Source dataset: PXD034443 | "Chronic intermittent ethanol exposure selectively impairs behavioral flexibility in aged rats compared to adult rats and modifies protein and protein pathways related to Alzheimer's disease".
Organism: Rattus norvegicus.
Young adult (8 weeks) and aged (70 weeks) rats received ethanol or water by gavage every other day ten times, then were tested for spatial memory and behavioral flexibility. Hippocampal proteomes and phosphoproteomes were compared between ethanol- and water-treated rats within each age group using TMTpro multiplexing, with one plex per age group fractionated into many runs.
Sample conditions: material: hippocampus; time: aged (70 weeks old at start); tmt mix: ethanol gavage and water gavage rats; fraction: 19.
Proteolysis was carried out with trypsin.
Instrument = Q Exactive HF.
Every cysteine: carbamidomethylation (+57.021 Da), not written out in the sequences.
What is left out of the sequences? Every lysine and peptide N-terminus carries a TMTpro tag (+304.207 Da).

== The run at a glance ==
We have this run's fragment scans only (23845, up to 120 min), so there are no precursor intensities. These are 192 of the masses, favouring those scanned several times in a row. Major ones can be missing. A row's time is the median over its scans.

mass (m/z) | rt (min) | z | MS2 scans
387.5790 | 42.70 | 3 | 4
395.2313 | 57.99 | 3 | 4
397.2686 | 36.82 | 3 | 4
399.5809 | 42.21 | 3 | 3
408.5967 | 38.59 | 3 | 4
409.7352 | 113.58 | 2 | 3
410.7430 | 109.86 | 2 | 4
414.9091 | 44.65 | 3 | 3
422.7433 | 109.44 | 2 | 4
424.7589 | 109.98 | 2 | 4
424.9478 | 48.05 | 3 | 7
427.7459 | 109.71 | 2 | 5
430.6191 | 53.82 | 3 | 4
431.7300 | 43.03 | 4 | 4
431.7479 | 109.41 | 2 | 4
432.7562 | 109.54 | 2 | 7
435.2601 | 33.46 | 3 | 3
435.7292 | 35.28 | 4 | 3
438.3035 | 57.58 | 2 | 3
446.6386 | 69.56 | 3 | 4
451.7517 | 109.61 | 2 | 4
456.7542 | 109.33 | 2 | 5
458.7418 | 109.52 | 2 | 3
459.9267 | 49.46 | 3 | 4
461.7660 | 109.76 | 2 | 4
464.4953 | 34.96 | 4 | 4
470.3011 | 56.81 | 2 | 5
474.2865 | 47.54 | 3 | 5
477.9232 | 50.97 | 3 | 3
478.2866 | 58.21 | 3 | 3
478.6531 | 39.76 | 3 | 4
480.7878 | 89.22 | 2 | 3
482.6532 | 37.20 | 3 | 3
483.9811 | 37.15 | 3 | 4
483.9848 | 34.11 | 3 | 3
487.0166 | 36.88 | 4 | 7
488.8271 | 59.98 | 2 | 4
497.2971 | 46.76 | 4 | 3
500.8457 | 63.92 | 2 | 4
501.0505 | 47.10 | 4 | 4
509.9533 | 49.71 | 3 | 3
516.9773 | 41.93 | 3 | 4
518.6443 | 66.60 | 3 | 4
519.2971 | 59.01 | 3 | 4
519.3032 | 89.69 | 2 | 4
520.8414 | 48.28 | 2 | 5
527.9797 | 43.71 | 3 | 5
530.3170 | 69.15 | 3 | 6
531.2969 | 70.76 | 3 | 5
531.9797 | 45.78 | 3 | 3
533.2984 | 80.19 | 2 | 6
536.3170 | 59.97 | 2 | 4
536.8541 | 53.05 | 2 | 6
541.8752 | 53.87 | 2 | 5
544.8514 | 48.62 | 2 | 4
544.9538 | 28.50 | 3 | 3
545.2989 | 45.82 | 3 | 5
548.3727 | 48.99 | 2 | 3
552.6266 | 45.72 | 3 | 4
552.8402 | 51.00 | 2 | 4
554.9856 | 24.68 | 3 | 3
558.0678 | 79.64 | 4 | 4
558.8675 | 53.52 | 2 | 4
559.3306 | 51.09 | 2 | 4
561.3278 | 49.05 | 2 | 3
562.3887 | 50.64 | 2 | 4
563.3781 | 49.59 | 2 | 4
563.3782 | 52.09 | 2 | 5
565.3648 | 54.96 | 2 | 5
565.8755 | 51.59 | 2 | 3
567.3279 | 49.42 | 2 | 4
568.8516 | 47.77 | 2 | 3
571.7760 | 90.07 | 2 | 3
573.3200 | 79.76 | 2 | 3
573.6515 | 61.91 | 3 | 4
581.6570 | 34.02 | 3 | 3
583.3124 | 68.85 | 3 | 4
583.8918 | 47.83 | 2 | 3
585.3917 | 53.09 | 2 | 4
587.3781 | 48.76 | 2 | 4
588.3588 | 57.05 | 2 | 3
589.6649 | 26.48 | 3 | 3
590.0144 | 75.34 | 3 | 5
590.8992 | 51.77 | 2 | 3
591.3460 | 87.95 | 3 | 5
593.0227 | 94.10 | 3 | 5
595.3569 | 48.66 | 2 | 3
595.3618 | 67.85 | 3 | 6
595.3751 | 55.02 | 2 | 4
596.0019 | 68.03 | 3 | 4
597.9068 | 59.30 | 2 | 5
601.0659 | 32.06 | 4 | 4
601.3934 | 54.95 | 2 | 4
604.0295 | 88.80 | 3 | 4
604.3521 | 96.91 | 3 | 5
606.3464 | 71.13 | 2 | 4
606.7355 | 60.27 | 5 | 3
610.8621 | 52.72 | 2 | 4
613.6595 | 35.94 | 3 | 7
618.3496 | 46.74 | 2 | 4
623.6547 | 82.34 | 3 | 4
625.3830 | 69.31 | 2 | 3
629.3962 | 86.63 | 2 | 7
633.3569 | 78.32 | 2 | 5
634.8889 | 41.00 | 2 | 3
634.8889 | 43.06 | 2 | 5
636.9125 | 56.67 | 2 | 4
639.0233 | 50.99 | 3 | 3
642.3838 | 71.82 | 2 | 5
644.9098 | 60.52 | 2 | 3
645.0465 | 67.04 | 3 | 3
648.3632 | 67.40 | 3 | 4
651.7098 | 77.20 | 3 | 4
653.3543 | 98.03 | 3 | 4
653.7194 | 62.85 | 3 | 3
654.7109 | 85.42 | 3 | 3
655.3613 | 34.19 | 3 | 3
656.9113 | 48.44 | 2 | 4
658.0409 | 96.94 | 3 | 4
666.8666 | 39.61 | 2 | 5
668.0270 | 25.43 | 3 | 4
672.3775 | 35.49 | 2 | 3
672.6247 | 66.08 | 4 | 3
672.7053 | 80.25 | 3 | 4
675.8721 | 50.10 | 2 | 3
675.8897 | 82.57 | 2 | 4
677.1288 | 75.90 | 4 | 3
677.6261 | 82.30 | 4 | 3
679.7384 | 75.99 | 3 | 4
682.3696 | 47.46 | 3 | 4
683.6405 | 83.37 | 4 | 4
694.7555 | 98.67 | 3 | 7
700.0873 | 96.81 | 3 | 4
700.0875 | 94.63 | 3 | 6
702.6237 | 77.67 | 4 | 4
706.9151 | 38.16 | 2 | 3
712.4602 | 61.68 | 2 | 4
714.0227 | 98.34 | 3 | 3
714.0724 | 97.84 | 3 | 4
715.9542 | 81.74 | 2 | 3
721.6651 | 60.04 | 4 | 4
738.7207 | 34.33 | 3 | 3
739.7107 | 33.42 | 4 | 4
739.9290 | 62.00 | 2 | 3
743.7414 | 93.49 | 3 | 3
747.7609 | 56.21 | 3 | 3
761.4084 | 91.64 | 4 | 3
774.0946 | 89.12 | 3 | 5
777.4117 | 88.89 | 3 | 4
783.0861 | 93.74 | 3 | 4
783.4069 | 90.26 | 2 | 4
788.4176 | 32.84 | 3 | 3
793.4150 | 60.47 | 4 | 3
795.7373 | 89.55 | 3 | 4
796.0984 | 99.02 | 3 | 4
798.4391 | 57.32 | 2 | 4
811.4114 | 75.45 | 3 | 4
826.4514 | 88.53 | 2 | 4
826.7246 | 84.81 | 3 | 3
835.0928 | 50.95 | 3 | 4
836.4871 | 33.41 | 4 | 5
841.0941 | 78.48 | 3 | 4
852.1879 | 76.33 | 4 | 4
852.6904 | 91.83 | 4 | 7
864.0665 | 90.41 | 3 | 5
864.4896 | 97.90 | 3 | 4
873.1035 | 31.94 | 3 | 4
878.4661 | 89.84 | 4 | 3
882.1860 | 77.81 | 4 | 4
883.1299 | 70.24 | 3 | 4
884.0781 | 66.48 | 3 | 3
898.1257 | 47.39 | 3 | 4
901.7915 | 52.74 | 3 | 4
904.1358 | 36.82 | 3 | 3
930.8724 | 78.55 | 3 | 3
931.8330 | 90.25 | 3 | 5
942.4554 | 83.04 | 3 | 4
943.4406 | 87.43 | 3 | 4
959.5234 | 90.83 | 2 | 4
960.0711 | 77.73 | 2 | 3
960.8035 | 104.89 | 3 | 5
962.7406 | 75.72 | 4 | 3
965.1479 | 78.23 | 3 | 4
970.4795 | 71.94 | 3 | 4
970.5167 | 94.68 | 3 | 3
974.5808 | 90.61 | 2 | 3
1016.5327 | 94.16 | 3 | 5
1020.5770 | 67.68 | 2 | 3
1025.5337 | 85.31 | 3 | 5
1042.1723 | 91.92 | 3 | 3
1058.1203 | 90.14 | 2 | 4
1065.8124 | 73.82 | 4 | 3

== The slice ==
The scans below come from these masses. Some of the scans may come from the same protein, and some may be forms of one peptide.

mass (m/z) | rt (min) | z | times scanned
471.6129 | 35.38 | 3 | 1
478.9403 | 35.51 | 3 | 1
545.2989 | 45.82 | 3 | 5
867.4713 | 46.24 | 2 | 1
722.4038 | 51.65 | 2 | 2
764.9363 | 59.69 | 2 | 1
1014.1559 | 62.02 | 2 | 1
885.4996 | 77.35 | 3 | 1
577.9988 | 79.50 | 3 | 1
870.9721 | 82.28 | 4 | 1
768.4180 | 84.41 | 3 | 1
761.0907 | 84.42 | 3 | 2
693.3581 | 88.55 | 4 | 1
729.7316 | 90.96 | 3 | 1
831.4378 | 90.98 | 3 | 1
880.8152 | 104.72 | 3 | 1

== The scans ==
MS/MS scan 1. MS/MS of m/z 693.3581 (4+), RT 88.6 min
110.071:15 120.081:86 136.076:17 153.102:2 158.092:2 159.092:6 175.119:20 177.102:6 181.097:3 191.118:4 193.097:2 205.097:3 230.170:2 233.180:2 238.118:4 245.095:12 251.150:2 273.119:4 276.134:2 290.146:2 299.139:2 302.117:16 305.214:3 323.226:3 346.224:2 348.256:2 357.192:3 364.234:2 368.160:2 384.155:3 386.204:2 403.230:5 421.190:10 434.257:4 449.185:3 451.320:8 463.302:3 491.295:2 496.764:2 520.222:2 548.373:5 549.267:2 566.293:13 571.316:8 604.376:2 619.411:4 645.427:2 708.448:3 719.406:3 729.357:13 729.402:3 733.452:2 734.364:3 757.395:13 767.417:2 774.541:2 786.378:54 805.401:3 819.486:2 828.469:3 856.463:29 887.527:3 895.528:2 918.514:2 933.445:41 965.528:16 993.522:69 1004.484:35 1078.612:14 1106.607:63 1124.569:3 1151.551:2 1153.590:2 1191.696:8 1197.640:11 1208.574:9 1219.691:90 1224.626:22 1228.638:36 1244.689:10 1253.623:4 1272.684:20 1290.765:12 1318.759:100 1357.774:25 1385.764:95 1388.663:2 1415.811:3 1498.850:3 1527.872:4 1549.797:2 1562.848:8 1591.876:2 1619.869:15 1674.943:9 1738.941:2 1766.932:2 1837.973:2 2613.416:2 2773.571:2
Shortlist:
1) EHWVHILVPM(ox)GFAFGYYLDR	0.99
Peak labels: {"imm H": 110.071, "imm F": 120.081, "imm Y": 136.076, "y1-NH3": 158.092, "imm W": 159.092, "y1": 175.119, "internal-GF-CO": 177.102, "internal-GF": 205.097, "internal-PM(ox)": 245.095, "internal-HI": 251.150, "y2-NH3": 273.119, "internal-GFA": 276.134, "y2": 290.146, "internal-PM(ox)G": 302.117, "tag ion": 305.214, "internal-HIL": 364.234, "internal-FGY": 368.160, "internal-GYY": 384.155, "y3-NH3": 386.204, "y3": 403.230, "b1": 434.257, "internal-PM(ox)GF": 449.185, "internal-VHIL": 463.302, "internal-PM(ox)GFA": 520.222, "y4-NH3": 549.267, "y4": 566.293, "b2": 571.316, "y5": 729.357, "a3": 729.402, "b3": 757.395, "y6": 786.378, "a4": 828.469, "b4": 856.463, "y7": 933.445, "a5": 965.528, "b5": 993.522, "y8": 1004.484, "a6": 1078.612, "b6": 1106.607, "y9": 1151.551, "a7": 1191.696, "y10": 1208.574, "b7": 1219.691, "a8": 1290.765, "b8": 1318.759, "y12-CH4SO": 1388.663, "b9": 1415.811, "b10-CH4SO": 1498.850, "b10": 1562.848, "a11": 1591.876, "b11": 1619.869, "a12": 1738.941, "b12": 1766.932, "b13": 1837.973}

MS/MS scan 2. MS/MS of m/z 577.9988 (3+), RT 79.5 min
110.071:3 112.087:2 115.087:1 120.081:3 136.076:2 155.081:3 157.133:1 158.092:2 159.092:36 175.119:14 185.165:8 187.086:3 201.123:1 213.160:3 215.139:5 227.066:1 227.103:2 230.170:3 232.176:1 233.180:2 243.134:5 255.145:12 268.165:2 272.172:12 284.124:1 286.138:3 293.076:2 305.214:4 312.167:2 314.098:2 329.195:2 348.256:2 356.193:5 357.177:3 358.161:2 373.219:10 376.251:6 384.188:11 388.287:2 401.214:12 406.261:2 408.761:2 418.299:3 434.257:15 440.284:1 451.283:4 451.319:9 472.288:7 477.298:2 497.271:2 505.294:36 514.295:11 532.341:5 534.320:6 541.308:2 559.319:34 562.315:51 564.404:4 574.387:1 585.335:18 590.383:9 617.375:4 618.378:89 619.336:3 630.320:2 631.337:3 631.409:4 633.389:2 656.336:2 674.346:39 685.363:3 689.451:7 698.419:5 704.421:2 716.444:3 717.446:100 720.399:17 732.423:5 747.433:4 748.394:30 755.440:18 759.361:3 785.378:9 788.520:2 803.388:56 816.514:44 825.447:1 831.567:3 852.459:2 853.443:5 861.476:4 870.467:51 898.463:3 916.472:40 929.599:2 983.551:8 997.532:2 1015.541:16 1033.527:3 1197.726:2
Shortlist:
1) AELVVIEDSVTPR	0.99
Peak labels: {"imm R-NH3": 112.087, "y1-NH3": 158.092, "y1": 175.119, "internal-LV-CO": 185.165, "internal-VT": 201.123, "internal-LV": 213.160, "internal-EL-CO": 215.139, "internal-EL": 243.134, "y2-NH3": 255.145, "y2": 272.172, "tag ion": 305.214, "a1": 348.256, "y3-NH3": 356.193, "internal-IED": 358.161, "y3": 373.219, "b1": 376.251, "y4": 472.288, "a2": 477.298, "b2": 505.294, "y5-H2O": 541.308, "y5": 559.319, "a3": 590.383, "b3": 618.378, "y6-H2O": 656.336, "y6": 674.346, "a4": 689.451, "b4": 717.446, "y7-H2O": 785.378, "a5": 788.520, "y7": 803.388, "b5": 816.514, "y8-H2O": 898.463, "y8": 916.472, "b6": 929.599, "y9-H2O": 997.532, "y9": 1015.541}

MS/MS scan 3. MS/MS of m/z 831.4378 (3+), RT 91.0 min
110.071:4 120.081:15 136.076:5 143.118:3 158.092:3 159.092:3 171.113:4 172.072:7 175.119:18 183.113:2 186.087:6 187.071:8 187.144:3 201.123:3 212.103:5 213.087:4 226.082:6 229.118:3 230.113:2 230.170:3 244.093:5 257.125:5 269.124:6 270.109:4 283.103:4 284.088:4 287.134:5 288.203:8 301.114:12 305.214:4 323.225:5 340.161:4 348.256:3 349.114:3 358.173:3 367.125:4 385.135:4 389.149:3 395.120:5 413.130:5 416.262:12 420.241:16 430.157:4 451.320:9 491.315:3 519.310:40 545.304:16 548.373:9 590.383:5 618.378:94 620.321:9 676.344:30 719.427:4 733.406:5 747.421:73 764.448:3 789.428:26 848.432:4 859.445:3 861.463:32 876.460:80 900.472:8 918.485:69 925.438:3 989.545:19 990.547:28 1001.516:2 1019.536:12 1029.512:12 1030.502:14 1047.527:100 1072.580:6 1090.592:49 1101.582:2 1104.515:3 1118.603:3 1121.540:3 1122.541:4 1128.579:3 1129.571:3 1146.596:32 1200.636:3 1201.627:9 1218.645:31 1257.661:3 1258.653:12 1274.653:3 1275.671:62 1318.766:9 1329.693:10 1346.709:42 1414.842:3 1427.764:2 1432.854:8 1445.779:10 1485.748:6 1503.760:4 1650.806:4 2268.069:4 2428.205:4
Shortlist:
1) DVVENGEVAGQTLSLMEQLR	0.99
Peak labels: {"internal-VA-CO": 143.118, "y1-NH3": 158.092, "internal-VA": 171.113, "internal-NG": 172.072, "y1": 175.119, "internal-LS-H2O": 183.113, "internal-GQ": 186.087, "internal-GE": 187.071, "internal-LS": 201.123, "internal-QT-H2O": 212.103, "internal-EN-H2O": 226.082, "internal-VE": 229.118, "internal-QT": 230.113, "internal-EN": 244.093, "internal-AGQ": 257.125, "internal-GQT-H2O": 269.124, "internal-ENG-H2O": 283.103, "internal-GQT": 287.134, "y2": 288.203, "internal-ENG": 301.114, "tag ion": 305.214, "internal-AGQT": 358.173, "internal-MEQ": 389.149, "y3": 416.262, "b1": 420.241, "internal-ENGE": 430.157, "a2": 491.315, "b2": 519.310, "y4": 545.304, "a3": 590.383, "b3": 618.378, "y5": 676.344, "a4": 719.427, "b4": 747.421, "y6": 789.428, "b5": 861.463, "y7": 876.460, "b6-H2O": 900.472, "b6": 918.485, "y8": 989.545, "a7": 1019.536, "b7-H2O": 1029.512, "b7-NH3": 1030.502, "b7": 1047.527, "y9-H2O": 1072.580, "y9": 1090.592, "a8": 1118.603, "b8-H2O": 1128.579, "b8-NH3": 1129.571, "b8": 1146.596, "y10-H2O": 1200.636, "y10-NH3": 1201.627, "y10": 1218.645, "y11-H2O": 1257.661, "y11-NH3": 1258.653, "b10": 1274.653, "y11": 1275.671, "y12-NH3": 1329.693, "y12": 1346.709, "y13-H2O": 1427.764, "y13": 1445.779, "b12-H2O": 1485.748, "b12": 1503.760}

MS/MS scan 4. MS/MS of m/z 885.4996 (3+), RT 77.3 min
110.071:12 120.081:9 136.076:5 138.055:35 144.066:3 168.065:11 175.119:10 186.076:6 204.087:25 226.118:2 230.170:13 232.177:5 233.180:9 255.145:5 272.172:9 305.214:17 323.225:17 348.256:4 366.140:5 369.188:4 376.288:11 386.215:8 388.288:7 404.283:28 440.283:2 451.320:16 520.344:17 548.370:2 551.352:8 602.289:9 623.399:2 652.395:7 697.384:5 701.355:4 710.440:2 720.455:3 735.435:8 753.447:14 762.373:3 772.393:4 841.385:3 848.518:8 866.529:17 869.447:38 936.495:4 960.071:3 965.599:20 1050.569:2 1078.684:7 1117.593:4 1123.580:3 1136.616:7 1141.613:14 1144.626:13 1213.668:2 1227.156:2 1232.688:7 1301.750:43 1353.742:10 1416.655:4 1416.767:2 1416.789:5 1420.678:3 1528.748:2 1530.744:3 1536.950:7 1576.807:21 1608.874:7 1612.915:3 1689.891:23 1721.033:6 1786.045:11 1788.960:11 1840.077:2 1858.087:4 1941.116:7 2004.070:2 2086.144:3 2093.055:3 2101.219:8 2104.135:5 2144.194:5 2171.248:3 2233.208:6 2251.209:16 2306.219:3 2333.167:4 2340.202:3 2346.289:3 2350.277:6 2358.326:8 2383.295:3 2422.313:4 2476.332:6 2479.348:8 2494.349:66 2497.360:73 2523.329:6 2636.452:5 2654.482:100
Shortlist:
1) VFTTLVLCDKPAVSENPR	0.99
Peak labels: {"imm F": 120.081, "y1": 175.119, "y2-NH3": 255.145, "y2": 272.172, "tag ion": 305.214, "y3-NH3": 369.188, "a1": 376.288, "y3": 386.215, "b1": 404.283, "b2": 551.352, "y5": 602.289, "b3": 652.395, "y6": 701.355, "b4-H2O": 735.435, "b4": 753.447, "y7": 772.393, "b5-H2O": 848.518, "b5": 866.529, "y8": 869.447, "b6": 965.599, "b7": 1078.684, "y17-NH3++": 1117.593, "y9": 1301.750, "b9": 1353.742, "y10": 1416.767, "y11": 1576.807, "y12": 1689.891, "b10": 1786.045, "y13": 1788.960, "y16-H2O": 2086.144, "y16": 2104.135, "y17-H2O": 2233.208, "y17": 2251.209, "parent": 2654.482}

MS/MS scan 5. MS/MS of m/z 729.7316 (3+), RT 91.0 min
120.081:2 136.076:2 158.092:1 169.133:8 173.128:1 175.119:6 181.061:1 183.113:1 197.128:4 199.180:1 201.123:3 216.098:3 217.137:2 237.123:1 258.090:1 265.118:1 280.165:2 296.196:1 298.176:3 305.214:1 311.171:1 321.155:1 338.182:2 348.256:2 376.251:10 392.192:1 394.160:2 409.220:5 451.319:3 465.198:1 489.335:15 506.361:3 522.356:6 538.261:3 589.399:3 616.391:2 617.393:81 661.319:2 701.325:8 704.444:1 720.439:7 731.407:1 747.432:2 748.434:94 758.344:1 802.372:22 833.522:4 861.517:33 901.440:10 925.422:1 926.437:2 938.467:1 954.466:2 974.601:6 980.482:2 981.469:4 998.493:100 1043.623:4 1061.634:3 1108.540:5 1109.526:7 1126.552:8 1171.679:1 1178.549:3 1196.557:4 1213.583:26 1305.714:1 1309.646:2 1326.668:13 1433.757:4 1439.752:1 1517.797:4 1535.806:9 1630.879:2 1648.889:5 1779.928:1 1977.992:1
Shortlist:
1) ALQMILSQPVTYEAYR	0.99
Peak labels: {"imm Y": 136.076, "y1-NH3": 158.092, "internal-PV-CO": 169.133, "internal-LS-CO": 173.128, "y1": 175.119, "internal-LS-H2O": 183.113, "internal-PV": 197.128, "internal-LS": 201.123, "internal-SQ": 216.098, "internal-TY-CO": 237.123, "internal-TY": 265.118, "internal-PVT-H2O": 280.165, "internal-PVT": 298.176, "tag ion": 305.214, "y2-NH3": 321.155, "y2": 338.182, "a1": 348.256, "b1": 376.251, "y3-NH3": 392.192, "internal-TYE": 394.160, "y3": 409.220, "internal-TYEA": 465.198, "b2": 489.335, "y4": 538.261, "a3": 589.399, "b3": 617.393, "internal-PVTYEA": 661.319, "y5": 701.325, "a4": 720.439, "b4-NH3": 731.407, "b4": 748.434, "y6": 802.372, "a5": 833.522, "b5": 861.517, "y7": 901.440, "b6": 974.601, "y8-H2O": 980.482, "y8-NH3": 981.469, "y8": 998.493, "b7-H2O": 1043.623, "b7": 1061.634, "y9-H2O": 1108.540, "y9-NH3": 1109.526, "y9": 1126.552, "b8-H2O": 1171.679, "y10-NH3": 1196.557, "y10": 1213.583, "y11-NH3": 1309.646, "y11": 1326.668, "y12": 1439.752}

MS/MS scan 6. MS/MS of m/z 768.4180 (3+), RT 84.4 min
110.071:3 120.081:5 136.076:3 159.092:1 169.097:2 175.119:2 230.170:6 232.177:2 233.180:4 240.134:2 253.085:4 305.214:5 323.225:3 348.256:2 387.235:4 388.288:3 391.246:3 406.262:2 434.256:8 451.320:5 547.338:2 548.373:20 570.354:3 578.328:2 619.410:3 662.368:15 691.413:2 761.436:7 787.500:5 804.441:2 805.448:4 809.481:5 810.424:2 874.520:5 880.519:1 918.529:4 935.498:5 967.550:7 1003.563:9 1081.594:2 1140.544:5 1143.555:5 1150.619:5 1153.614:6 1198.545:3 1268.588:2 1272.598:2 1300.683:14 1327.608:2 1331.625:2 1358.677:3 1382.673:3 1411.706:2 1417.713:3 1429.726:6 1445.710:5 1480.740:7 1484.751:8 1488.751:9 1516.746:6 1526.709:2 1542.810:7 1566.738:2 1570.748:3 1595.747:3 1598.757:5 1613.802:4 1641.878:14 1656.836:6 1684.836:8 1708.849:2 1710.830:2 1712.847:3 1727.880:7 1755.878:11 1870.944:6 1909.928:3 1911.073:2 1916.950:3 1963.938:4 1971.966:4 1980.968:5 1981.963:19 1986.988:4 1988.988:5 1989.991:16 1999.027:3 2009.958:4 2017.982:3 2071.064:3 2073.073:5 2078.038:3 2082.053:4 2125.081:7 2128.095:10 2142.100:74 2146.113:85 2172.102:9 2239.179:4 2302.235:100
Shortlist:
1) EIDVLEFGESAPAAPK and a sodium ion in place of a proton (+21.982 Da), position not fixed by the fragments	0.90
Peak labels: {"imm F": 120.081, "internal-APA": 240.134, "tag ion": 305.214, "a1": 406.262, "b1": 434.256, "y1": 451.320, "b2": 547.338, "y2": 548.373, "y3": 619.410, "b3": 662.368, "b4": 761.436, "y5": 787.500, "b5": 874.520, "y15++": 935.498, "b6": 1003.563, "y9": 1153.614, "y10": 1300.683, "b9": 1358.677, "y11-H2O": 1411.706, "a10": 1417.713, "y11": 1429.726, "b10": 1445.710, "a11": 1488.751, "b11": 1516.746, "y12": 1542.810, "b12": 1613.802, "y13": 1641.878, "a13": 1656.836, "b13": 1684.836, "a14": 1727.880, "b14": 1755.878}

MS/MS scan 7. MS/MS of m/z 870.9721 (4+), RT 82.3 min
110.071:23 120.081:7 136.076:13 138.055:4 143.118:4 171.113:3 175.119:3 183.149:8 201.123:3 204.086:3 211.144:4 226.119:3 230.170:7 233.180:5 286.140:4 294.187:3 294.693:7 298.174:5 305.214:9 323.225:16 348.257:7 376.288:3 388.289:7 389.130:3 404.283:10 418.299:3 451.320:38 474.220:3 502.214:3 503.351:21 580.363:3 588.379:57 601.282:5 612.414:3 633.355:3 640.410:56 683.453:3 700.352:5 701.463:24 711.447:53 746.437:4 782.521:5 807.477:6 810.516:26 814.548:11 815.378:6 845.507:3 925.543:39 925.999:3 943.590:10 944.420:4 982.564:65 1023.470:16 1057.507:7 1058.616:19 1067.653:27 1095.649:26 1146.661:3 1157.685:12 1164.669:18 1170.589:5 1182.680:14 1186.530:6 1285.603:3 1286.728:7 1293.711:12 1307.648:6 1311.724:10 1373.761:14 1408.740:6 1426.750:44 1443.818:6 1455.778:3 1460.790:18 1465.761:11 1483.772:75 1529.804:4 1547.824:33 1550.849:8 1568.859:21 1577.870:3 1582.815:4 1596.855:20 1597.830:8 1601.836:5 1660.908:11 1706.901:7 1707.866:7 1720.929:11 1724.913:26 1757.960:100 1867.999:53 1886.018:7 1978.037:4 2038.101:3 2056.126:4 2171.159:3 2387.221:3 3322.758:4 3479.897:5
Shortlist:
1) VVHAVDGLSENGIQPLSSSEVDELIHK	0.99
Peak labels: {"imm H": 110.071, "internal-AV-CO": 143.118, "internal-AV": 171.113, "internal-PL-CO": 183.149, "internal-LS": 201.123, "internal-PL": 211.144, "internal-QP": 226.119, "internal-AVD": 286.140, "y2++": 294.693, "internal-PLS": 298.174, "tag ion": 305.214, "a1": 376.288, "b1": 404.283, "y1": 451.320, "b2": 503.351, "y2": 588.379, "internal-PLSSSE": 601.282, "a3": 612.414, "b3": 640.410, "y3-H2O": 683.453, "y3": 701.463, "b4": 711.447, "a5": 782.521, "b5": 810.516, "y4": 814.548, "b6": 925.543, "y5": 943.590, "b7": 982.564, "y6": 1058.616, "a8": 1067.653, "b8": 1095.649, "y7": 1157.685, "b9-H2O": 1164.669, "b9": 1182.680, "y8": 1286.728, "b10-H2O": 1293.711, "b10": 1311.724, "y9": 1373.761, "b11-NH3": 1408.740, "y10": 1460.790, "b12-NH3": 1465.761, "y11-H2O": 1529.804, "y11": 1547.824, "b13-H2O": 1577.870, "y12": 1660.908, "b14-NH3": 1706.901, "y13": 1757.960, "y14-H2O": 1867.999, "y14": 1886.018, "y16-H2O": 2038.101, "y16": 2056.126}

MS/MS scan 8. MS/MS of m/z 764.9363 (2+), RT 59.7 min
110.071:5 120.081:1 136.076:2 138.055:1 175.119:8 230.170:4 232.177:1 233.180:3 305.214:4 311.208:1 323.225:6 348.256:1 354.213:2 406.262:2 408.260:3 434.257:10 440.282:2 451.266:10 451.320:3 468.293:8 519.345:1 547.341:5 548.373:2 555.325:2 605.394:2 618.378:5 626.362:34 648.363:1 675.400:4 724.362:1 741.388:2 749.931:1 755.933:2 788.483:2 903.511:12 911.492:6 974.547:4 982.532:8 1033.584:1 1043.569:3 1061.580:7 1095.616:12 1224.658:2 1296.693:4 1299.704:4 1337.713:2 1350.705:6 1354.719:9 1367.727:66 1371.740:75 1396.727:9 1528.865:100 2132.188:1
Shortlist:
1) EIAGLDASPPVR	0.99
Peak labels: {"y1": 175.119, "tag ion": 305.214, "y3-NH3": 354.213, "a1": 406.262, "b1": 434.257, "y4-NH3": 451.266, "y4": 468.293, "a2": 519.345, "b2": 547.341, "y5": 555.325, "b3": 618.378, "y6": 626.362, "b4": 675.400, "y7-NH3": 724.362, "y7": 741.388, "parent-H2O++": 755.933, "b5": 788.483, "b6": 903.511, "y9": 911.492, "b7": 974.547, "y10": 982.532, "a8": 1033.584, "b8-H2O": 1043.569, "b8": 1061.580, "y11": 1095.616, "parent": 1528.865}

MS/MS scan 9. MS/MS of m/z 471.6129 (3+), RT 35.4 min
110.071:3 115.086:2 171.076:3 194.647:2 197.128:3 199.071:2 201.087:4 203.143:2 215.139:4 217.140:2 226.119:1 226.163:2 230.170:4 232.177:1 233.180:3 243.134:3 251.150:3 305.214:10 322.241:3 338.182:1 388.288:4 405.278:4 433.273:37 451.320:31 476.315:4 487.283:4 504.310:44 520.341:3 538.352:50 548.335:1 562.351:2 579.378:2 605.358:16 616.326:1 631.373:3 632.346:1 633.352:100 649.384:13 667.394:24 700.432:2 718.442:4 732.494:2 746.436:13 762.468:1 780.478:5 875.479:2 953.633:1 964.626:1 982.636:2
Shortlist:
1) QAEIESK	0.99
Peak labels: {"internal-AE": 201.087, "internal-EI-CO": 215.139, "y1++": 226.163, "internal-EI": 243.134, "tag ion": 305.214, "a1": 405.278, "b1": 433.273, "y1": 451.320, "a2": 476.315, "b2-NH3": 487.283, "b2": 504.310, "y2-H2O": 520.341, "y2": 538.352, "a3": 605.358, "b3-NH3": 616.326, "b3": 633.352, "y3-H2O": 649.384, "y3": 667.394, "a4": 718.442, "b4": 746.436, "y4-H2O": 762.468, "y4": 780.478, "b5": 875.479}

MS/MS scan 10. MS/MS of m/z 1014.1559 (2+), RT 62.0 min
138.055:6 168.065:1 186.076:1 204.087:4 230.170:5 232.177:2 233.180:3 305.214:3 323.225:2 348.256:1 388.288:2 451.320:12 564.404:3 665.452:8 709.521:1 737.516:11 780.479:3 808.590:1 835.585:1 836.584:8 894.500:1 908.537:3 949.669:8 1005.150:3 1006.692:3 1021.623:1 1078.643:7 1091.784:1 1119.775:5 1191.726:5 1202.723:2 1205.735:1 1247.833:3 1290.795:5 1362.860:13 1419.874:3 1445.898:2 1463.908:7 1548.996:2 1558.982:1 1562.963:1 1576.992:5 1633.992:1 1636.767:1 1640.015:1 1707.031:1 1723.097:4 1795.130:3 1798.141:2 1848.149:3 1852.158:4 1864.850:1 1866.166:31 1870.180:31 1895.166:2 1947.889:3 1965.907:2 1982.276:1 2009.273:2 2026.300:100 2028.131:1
Shortlist:
1) KVLGLQDTIK	0.99
Peak labels: {"tag ion": 305.214, "y1": 451.320, "y2": 564.404, "y3": 665.452, "a1": 709.521, "b1": 737.516, "y4": 780.479, "a2": 808.590, "b2": 836.584, "y5": 908.537, "b3": 949.669, "parent-H2O++": 1005.150, "b4": 1006.692, "y6": 1021.623, "y7": 1078.643, "a5": 1091.784, "b5": 1119.775, "y8": 1191.726, "b6": 1247.833, "y9": 1290.795, "b7": 1362.860, "b8-H2O": 1445.898, "b8": 1463.908, "a9": 1548.996, "b9-H2O": 1558.982, "b9": 1576.992}

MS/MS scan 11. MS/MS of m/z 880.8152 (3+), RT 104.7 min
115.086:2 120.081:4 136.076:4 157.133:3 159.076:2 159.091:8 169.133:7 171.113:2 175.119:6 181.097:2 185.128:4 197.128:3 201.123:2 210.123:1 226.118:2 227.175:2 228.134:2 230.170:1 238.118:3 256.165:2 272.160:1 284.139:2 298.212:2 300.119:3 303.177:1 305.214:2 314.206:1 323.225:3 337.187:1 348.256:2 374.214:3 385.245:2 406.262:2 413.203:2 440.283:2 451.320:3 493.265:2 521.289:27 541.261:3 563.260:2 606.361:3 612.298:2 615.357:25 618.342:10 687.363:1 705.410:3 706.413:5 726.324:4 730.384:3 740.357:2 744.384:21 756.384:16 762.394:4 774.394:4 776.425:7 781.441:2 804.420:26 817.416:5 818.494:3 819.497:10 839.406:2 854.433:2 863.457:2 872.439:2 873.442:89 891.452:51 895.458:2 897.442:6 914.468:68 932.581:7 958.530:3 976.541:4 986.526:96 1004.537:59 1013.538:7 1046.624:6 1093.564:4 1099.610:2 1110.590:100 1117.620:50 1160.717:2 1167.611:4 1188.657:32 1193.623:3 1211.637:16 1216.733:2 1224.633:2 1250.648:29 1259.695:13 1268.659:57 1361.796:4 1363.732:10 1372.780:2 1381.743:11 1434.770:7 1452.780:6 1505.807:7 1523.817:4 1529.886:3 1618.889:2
Shortlist:
1) TDPWSLLAALGTPVPSDLQAQR	0.99
Peak labels: {"internal-LA-CO": 157.133, "internal-GT": 159.076, "imm W": 159.091, "internal-PV-CO": 169.133, "internal-LG": 171.113, "y1": 175.119, "internal-LA": 185.128, "internal-PV": 197.128, "internal-SL": 201.123, "internal-LL": 227.175, "internal-LAA": 256.165, "internal-LGT": 272.160, "internal-PW": 284.139, "internal-LLA": 298.212, "internal-PSD": 300.119, "y2": 303.177, "tag ion": 305.214, "internal-SLL": 314.206, "y3": 374.214, "internal-SLLA": 385.245, "b1": 406.262, "internal-PSDL": 413.203, "b2": 521.289, "internal-PSDLQ": 541.261, "internal-PSDLQA": 612.298, "y5": 615.357, "b3": 618.342, "y6": 730.384, "a4": 776.425, "b4": 804.420, "y7": 817.416, "a5": 863.457, "b5-H2O": 873.442, "b5": 891.452, "y8-NH3": 897.442, "y8": 914.468, "a6": 976.541, "b6-H2O": 986.526, "b6": 1004.537, "y9": 1013.538, "y10-NH3": 1093.564, "b7-H2O": 1099.610, "y10": 1110.590, "b7": 1117.620, "b8": 1188.657, "y11-H2O": 1193.623, "y11": 1211.637, "y12-H2O": 1250.648, "b9": 1259.695, "y12": 1268.659, "y13-H2O": 1363.732, "b10": 1372.780, "y13": 1381.743, "y14-H2O": 1434.770, "y14": 1452.780, "y15-H2O": 1505.807, "y15": 1523.817, "y16-H2O": 1618.889}

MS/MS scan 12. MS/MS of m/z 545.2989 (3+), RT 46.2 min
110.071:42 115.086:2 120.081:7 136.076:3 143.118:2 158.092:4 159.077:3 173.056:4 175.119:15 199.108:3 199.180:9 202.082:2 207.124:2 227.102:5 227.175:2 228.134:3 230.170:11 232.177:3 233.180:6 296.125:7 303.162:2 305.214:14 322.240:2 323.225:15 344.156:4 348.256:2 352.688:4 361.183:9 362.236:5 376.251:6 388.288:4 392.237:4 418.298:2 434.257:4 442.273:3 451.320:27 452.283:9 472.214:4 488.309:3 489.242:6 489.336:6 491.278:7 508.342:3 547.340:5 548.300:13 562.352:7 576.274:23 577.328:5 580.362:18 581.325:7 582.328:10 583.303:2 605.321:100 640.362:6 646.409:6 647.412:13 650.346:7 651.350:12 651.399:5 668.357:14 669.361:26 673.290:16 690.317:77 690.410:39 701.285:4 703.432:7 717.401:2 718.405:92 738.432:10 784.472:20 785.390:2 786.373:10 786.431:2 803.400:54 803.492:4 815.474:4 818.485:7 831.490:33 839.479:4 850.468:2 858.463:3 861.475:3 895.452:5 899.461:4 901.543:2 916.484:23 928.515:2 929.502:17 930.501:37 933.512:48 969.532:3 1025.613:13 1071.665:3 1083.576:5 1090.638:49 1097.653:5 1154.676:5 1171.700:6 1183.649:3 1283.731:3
Shortlist:
1) GEGGILINSQGER	0.99
Peak labels: {"y1-NH3": 158.092, "y1": 175.119, "internal-IL-CO": 199.180, "internal-NS": 202.082, "internal-IL": 227.175, "internal-IN": 228.134, "tag ion": 305.214, "y3-NH3": 344.156, "y3": 361.183, "b1": 362.236, "y4-NH3": 472.214, "y4": 489.242, "b2": 491.278, "b3": 548.300, "y5": 576.274, "a4": 577.328, "b4": 605.321, "y6-NH3": 673.290, "y6": 690.317, "a5": 690.410, "b5": 718.405, "y7-H2O": 785.390, "y7-NH3": 786.373, "y7": 803.400, "a6": 803.492, "b6": 831.490, "y8-NH3": 899.461, "y8": 916.484}

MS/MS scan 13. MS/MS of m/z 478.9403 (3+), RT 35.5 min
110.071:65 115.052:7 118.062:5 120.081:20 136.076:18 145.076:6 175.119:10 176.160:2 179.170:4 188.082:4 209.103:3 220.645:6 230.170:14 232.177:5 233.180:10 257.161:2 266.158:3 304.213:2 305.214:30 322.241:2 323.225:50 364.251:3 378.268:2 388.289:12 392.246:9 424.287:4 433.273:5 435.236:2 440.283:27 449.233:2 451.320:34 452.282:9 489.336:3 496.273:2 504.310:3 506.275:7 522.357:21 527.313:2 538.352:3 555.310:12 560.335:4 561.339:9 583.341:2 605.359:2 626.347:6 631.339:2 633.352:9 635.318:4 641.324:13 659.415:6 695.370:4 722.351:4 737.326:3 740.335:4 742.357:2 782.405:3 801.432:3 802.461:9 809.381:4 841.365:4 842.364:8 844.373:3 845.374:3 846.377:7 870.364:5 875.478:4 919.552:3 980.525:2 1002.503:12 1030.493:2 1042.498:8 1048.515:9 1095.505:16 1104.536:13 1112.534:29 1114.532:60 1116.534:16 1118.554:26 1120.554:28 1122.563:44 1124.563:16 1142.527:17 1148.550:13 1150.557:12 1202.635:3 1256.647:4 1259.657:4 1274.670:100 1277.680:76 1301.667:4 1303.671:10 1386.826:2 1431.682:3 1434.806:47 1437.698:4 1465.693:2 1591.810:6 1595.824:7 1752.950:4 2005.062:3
Shortlist:
1) QAEIESK plus a sodium ion in place of a proton (+21.982 Da), site not determined	0.40
Peak labels: {"tag ion": 305.214, "b1": 433.273, "y1": 451.320, "b2": 504.310, "y2": 538.352, "a3": 605.359, "b3": 633.352, "y4": 802.461, "parent": 1434.806}

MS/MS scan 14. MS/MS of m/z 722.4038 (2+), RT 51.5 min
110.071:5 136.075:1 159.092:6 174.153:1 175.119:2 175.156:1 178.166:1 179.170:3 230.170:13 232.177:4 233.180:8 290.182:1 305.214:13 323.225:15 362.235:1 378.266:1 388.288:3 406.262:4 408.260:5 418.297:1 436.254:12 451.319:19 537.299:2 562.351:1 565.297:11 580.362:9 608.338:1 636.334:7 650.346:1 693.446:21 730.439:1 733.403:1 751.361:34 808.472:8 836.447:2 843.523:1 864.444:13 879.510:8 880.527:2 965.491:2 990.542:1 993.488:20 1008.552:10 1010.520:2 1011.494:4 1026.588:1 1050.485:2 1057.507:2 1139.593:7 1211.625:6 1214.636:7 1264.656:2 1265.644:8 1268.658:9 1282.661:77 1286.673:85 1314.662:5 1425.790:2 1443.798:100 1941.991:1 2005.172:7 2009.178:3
Shortlist:
1) MEADLEK	0.99
Peak labels: {"tag ion": 305.214, "a1": 408.260, "b1": 436.254, "y1": 451.319, "a2": 537.299, "y2-H2O": 562.351, "b2": 565.297, "y2": 580.362, "a3": 608.338, "b3": 636.334, "y3": 693.446, "b4": 751.361, "y4": 808.472, "a5": 836.447, "b5": 864.444, "y5": 879.510, "a6": 965.491, "y6-H2O": 990.542, "b6": 993.488, "y6": 1008.552, "parent": 1443.798}

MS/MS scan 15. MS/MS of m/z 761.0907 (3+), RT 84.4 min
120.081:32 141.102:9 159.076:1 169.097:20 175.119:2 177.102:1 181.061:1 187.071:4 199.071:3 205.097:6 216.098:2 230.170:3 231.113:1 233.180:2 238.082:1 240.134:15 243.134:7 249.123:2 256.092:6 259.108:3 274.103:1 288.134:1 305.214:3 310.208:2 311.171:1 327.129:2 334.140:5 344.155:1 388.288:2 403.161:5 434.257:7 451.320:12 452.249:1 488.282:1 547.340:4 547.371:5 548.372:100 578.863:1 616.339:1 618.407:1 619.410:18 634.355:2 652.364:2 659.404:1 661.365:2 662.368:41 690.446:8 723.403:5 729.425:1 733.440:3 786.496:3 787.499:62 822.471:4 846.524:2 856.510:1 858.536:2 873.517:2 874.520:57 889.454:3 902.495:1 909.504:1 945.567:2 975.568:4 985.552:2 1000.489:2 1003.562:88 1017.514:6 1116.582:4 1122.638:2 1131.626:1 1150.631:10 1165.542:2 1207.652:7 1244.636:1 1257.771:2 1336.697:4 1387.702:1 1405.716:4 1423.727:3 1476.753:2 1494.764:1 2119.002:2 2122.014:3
Against scan 6, this peptide measures about 21.98 Da lighter. Shared peaks include scan 6's b2, b3, b5, b6, y1, y2, y3 and y5. Shifted by that mass: that scan's b9 to 1336.697, b10 to 1423.727, b11 to 1494.764, y9 to 1131.626.
Shortlist:
1) EIDVLEFGESAPAAPK	0.99
Peak labels: {"imm F": 120.081, "internal-AP-CO": 141.102, "internal-SA": 159.076, "internal-AP": 169.097, "internal-FG-CO": 177.102, "internal-GE": 187.071, "internal-FG": 205.097, "internal-APA": 240.134, "internal-LE": 243.134, "internal-GES-H2O": 256.092, "internal-GES": 274.103, "tag ion": 305.214, "y3++": 310.208, "internal-APAA": 311.171, "internal-EFG": 334.140, "b1": 434.257, "y1": 451.320, "b2": 547.340, "y2": 548.372, "y3": 619.410, "b3": 662.368, "y4": 690.446, "y5": 787.499, "a5": 846.524, "b5-H2O": 856.510, "y6": 858.536, "b5": 874.520, "y7": 945.567, "a6": 975.568, "b6-H2O": 985.552, "b6": 1003.562, "a7": 1122.638, "y9": 1131.626, "b7": 1150.631, "b8": 1207.652, "b9": 1336.697, "b10-H2O": 1405.716, "b10": 1423.727, "b11-H2O": 1476.753, "b11": 1494.764}

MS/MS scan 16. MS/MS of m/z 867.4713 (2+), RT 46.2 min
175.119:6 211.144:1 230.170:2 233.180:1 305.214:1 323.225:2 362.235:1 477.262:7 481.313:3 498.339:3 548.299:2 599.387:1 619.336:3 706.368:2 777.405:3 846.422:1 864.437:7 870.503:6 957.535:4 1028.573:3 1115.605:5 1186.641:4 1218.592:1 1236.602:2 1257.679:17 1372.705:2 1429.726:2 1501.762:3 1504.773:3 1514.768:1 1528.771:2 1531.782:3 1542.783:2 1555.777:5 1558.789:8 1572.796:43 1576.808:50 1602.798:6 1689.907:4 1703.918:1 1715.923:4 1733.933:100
Shortlist:
1) GDAASASPSSTPLIR	0.99
Peak labels: {"y1": 175.119, "tag ion": 305.214, "b1": 362.235, "b2": 477.262, "y4-NH3": 481.313, "y4": 498.339, "b3": 548.299, "y5": 599.387, "b4": 619.336, "b5": 706.368, "b6": 777.405, "b7-H2O": 846.422, "b7": 864.437, "y8": 870.503, "y9": 957.535, "y10": 1028.573, "y11": 1115.605, "y12": 1186.641, "b11-H2O": 1218.592, "b11": 1236.602, "y13": 1257.679, "y14": 1372.705, "parent": 1733.933}

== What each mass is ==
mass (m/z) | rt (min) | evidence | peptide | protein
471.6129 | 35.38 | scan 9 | QAEIESK | Palm
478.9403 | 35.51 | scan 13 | QAEIESK plus a sodium ion in place of a proton (+21.982 Da), site not determined (only a guess) | Palm, if the peptide is right
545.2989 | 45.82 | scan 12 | GEGGILINSQGER | Sdha
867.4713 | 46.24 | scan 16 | GDAASASPSSTPLIR | Skic2
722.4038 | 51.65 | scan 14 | MEADLEK | Qars1
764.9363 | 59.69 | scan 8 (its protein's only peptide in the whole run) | EIAGLDASPPVR | Peak1 (rests on one peptide)
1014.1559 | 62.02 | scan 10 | KVLGLQDTIK | Palm
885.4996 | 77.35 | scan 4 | VFTTLVLCDKPAVSENPR | Skic2
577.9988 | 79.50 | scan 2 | AELVVIEDSVTPR | Palm
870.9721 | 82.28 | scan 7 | VVHAVDGLSENGIQPLSSSEVDELIHK | Palm
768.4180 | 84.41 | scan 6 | EIDVLEFGESAPAAPK, carrying a sodium ion in place of a proton (+21.982 Da) at an undetermined site | Palm
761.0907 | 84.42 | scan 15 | EIDVLEFGESAPAAPK | Palm
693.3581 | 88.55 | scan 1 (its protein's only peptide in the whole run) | EHWVHILVPM(ox)GFAFGYYLDR | Ndufb1 (rests on one peptide)
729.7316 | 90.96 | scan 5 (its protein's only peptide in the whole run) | ALQMILSQPVTYEAYR | Bcl2l13 (rests on one peptide)
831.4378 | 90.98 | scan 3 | DVVENGEVAGQTLSLMEQLR | Qars1
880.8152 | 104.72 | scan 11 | TDPWSLLAALGTPVPSDLQAQR | Skic2

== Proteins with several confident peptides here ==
- Scans 2, 6, 7, 9, 10 and 15: 5 peptides of Paralemmin-1 (Palm, Q920Q0). These scans cover residues 25-31, 94-109, 211-237 and 315-337 of its 383 residues. Scan 13 may belong here too.
- Scans 3 and 14: 2 peptides of Glutamine--tRNA ligase (Qars1, Q66H61). These scans cover residues 181-187 and 206-225 of its 775 residues.
- Scans 4, 11 and 16: 3 peptides of SKI2 subunit of superkiller complex (Skic2, A0ABK0KVJ4). These scans cover residues 85-106, 236-250 and 867-884 of its 1244 residues.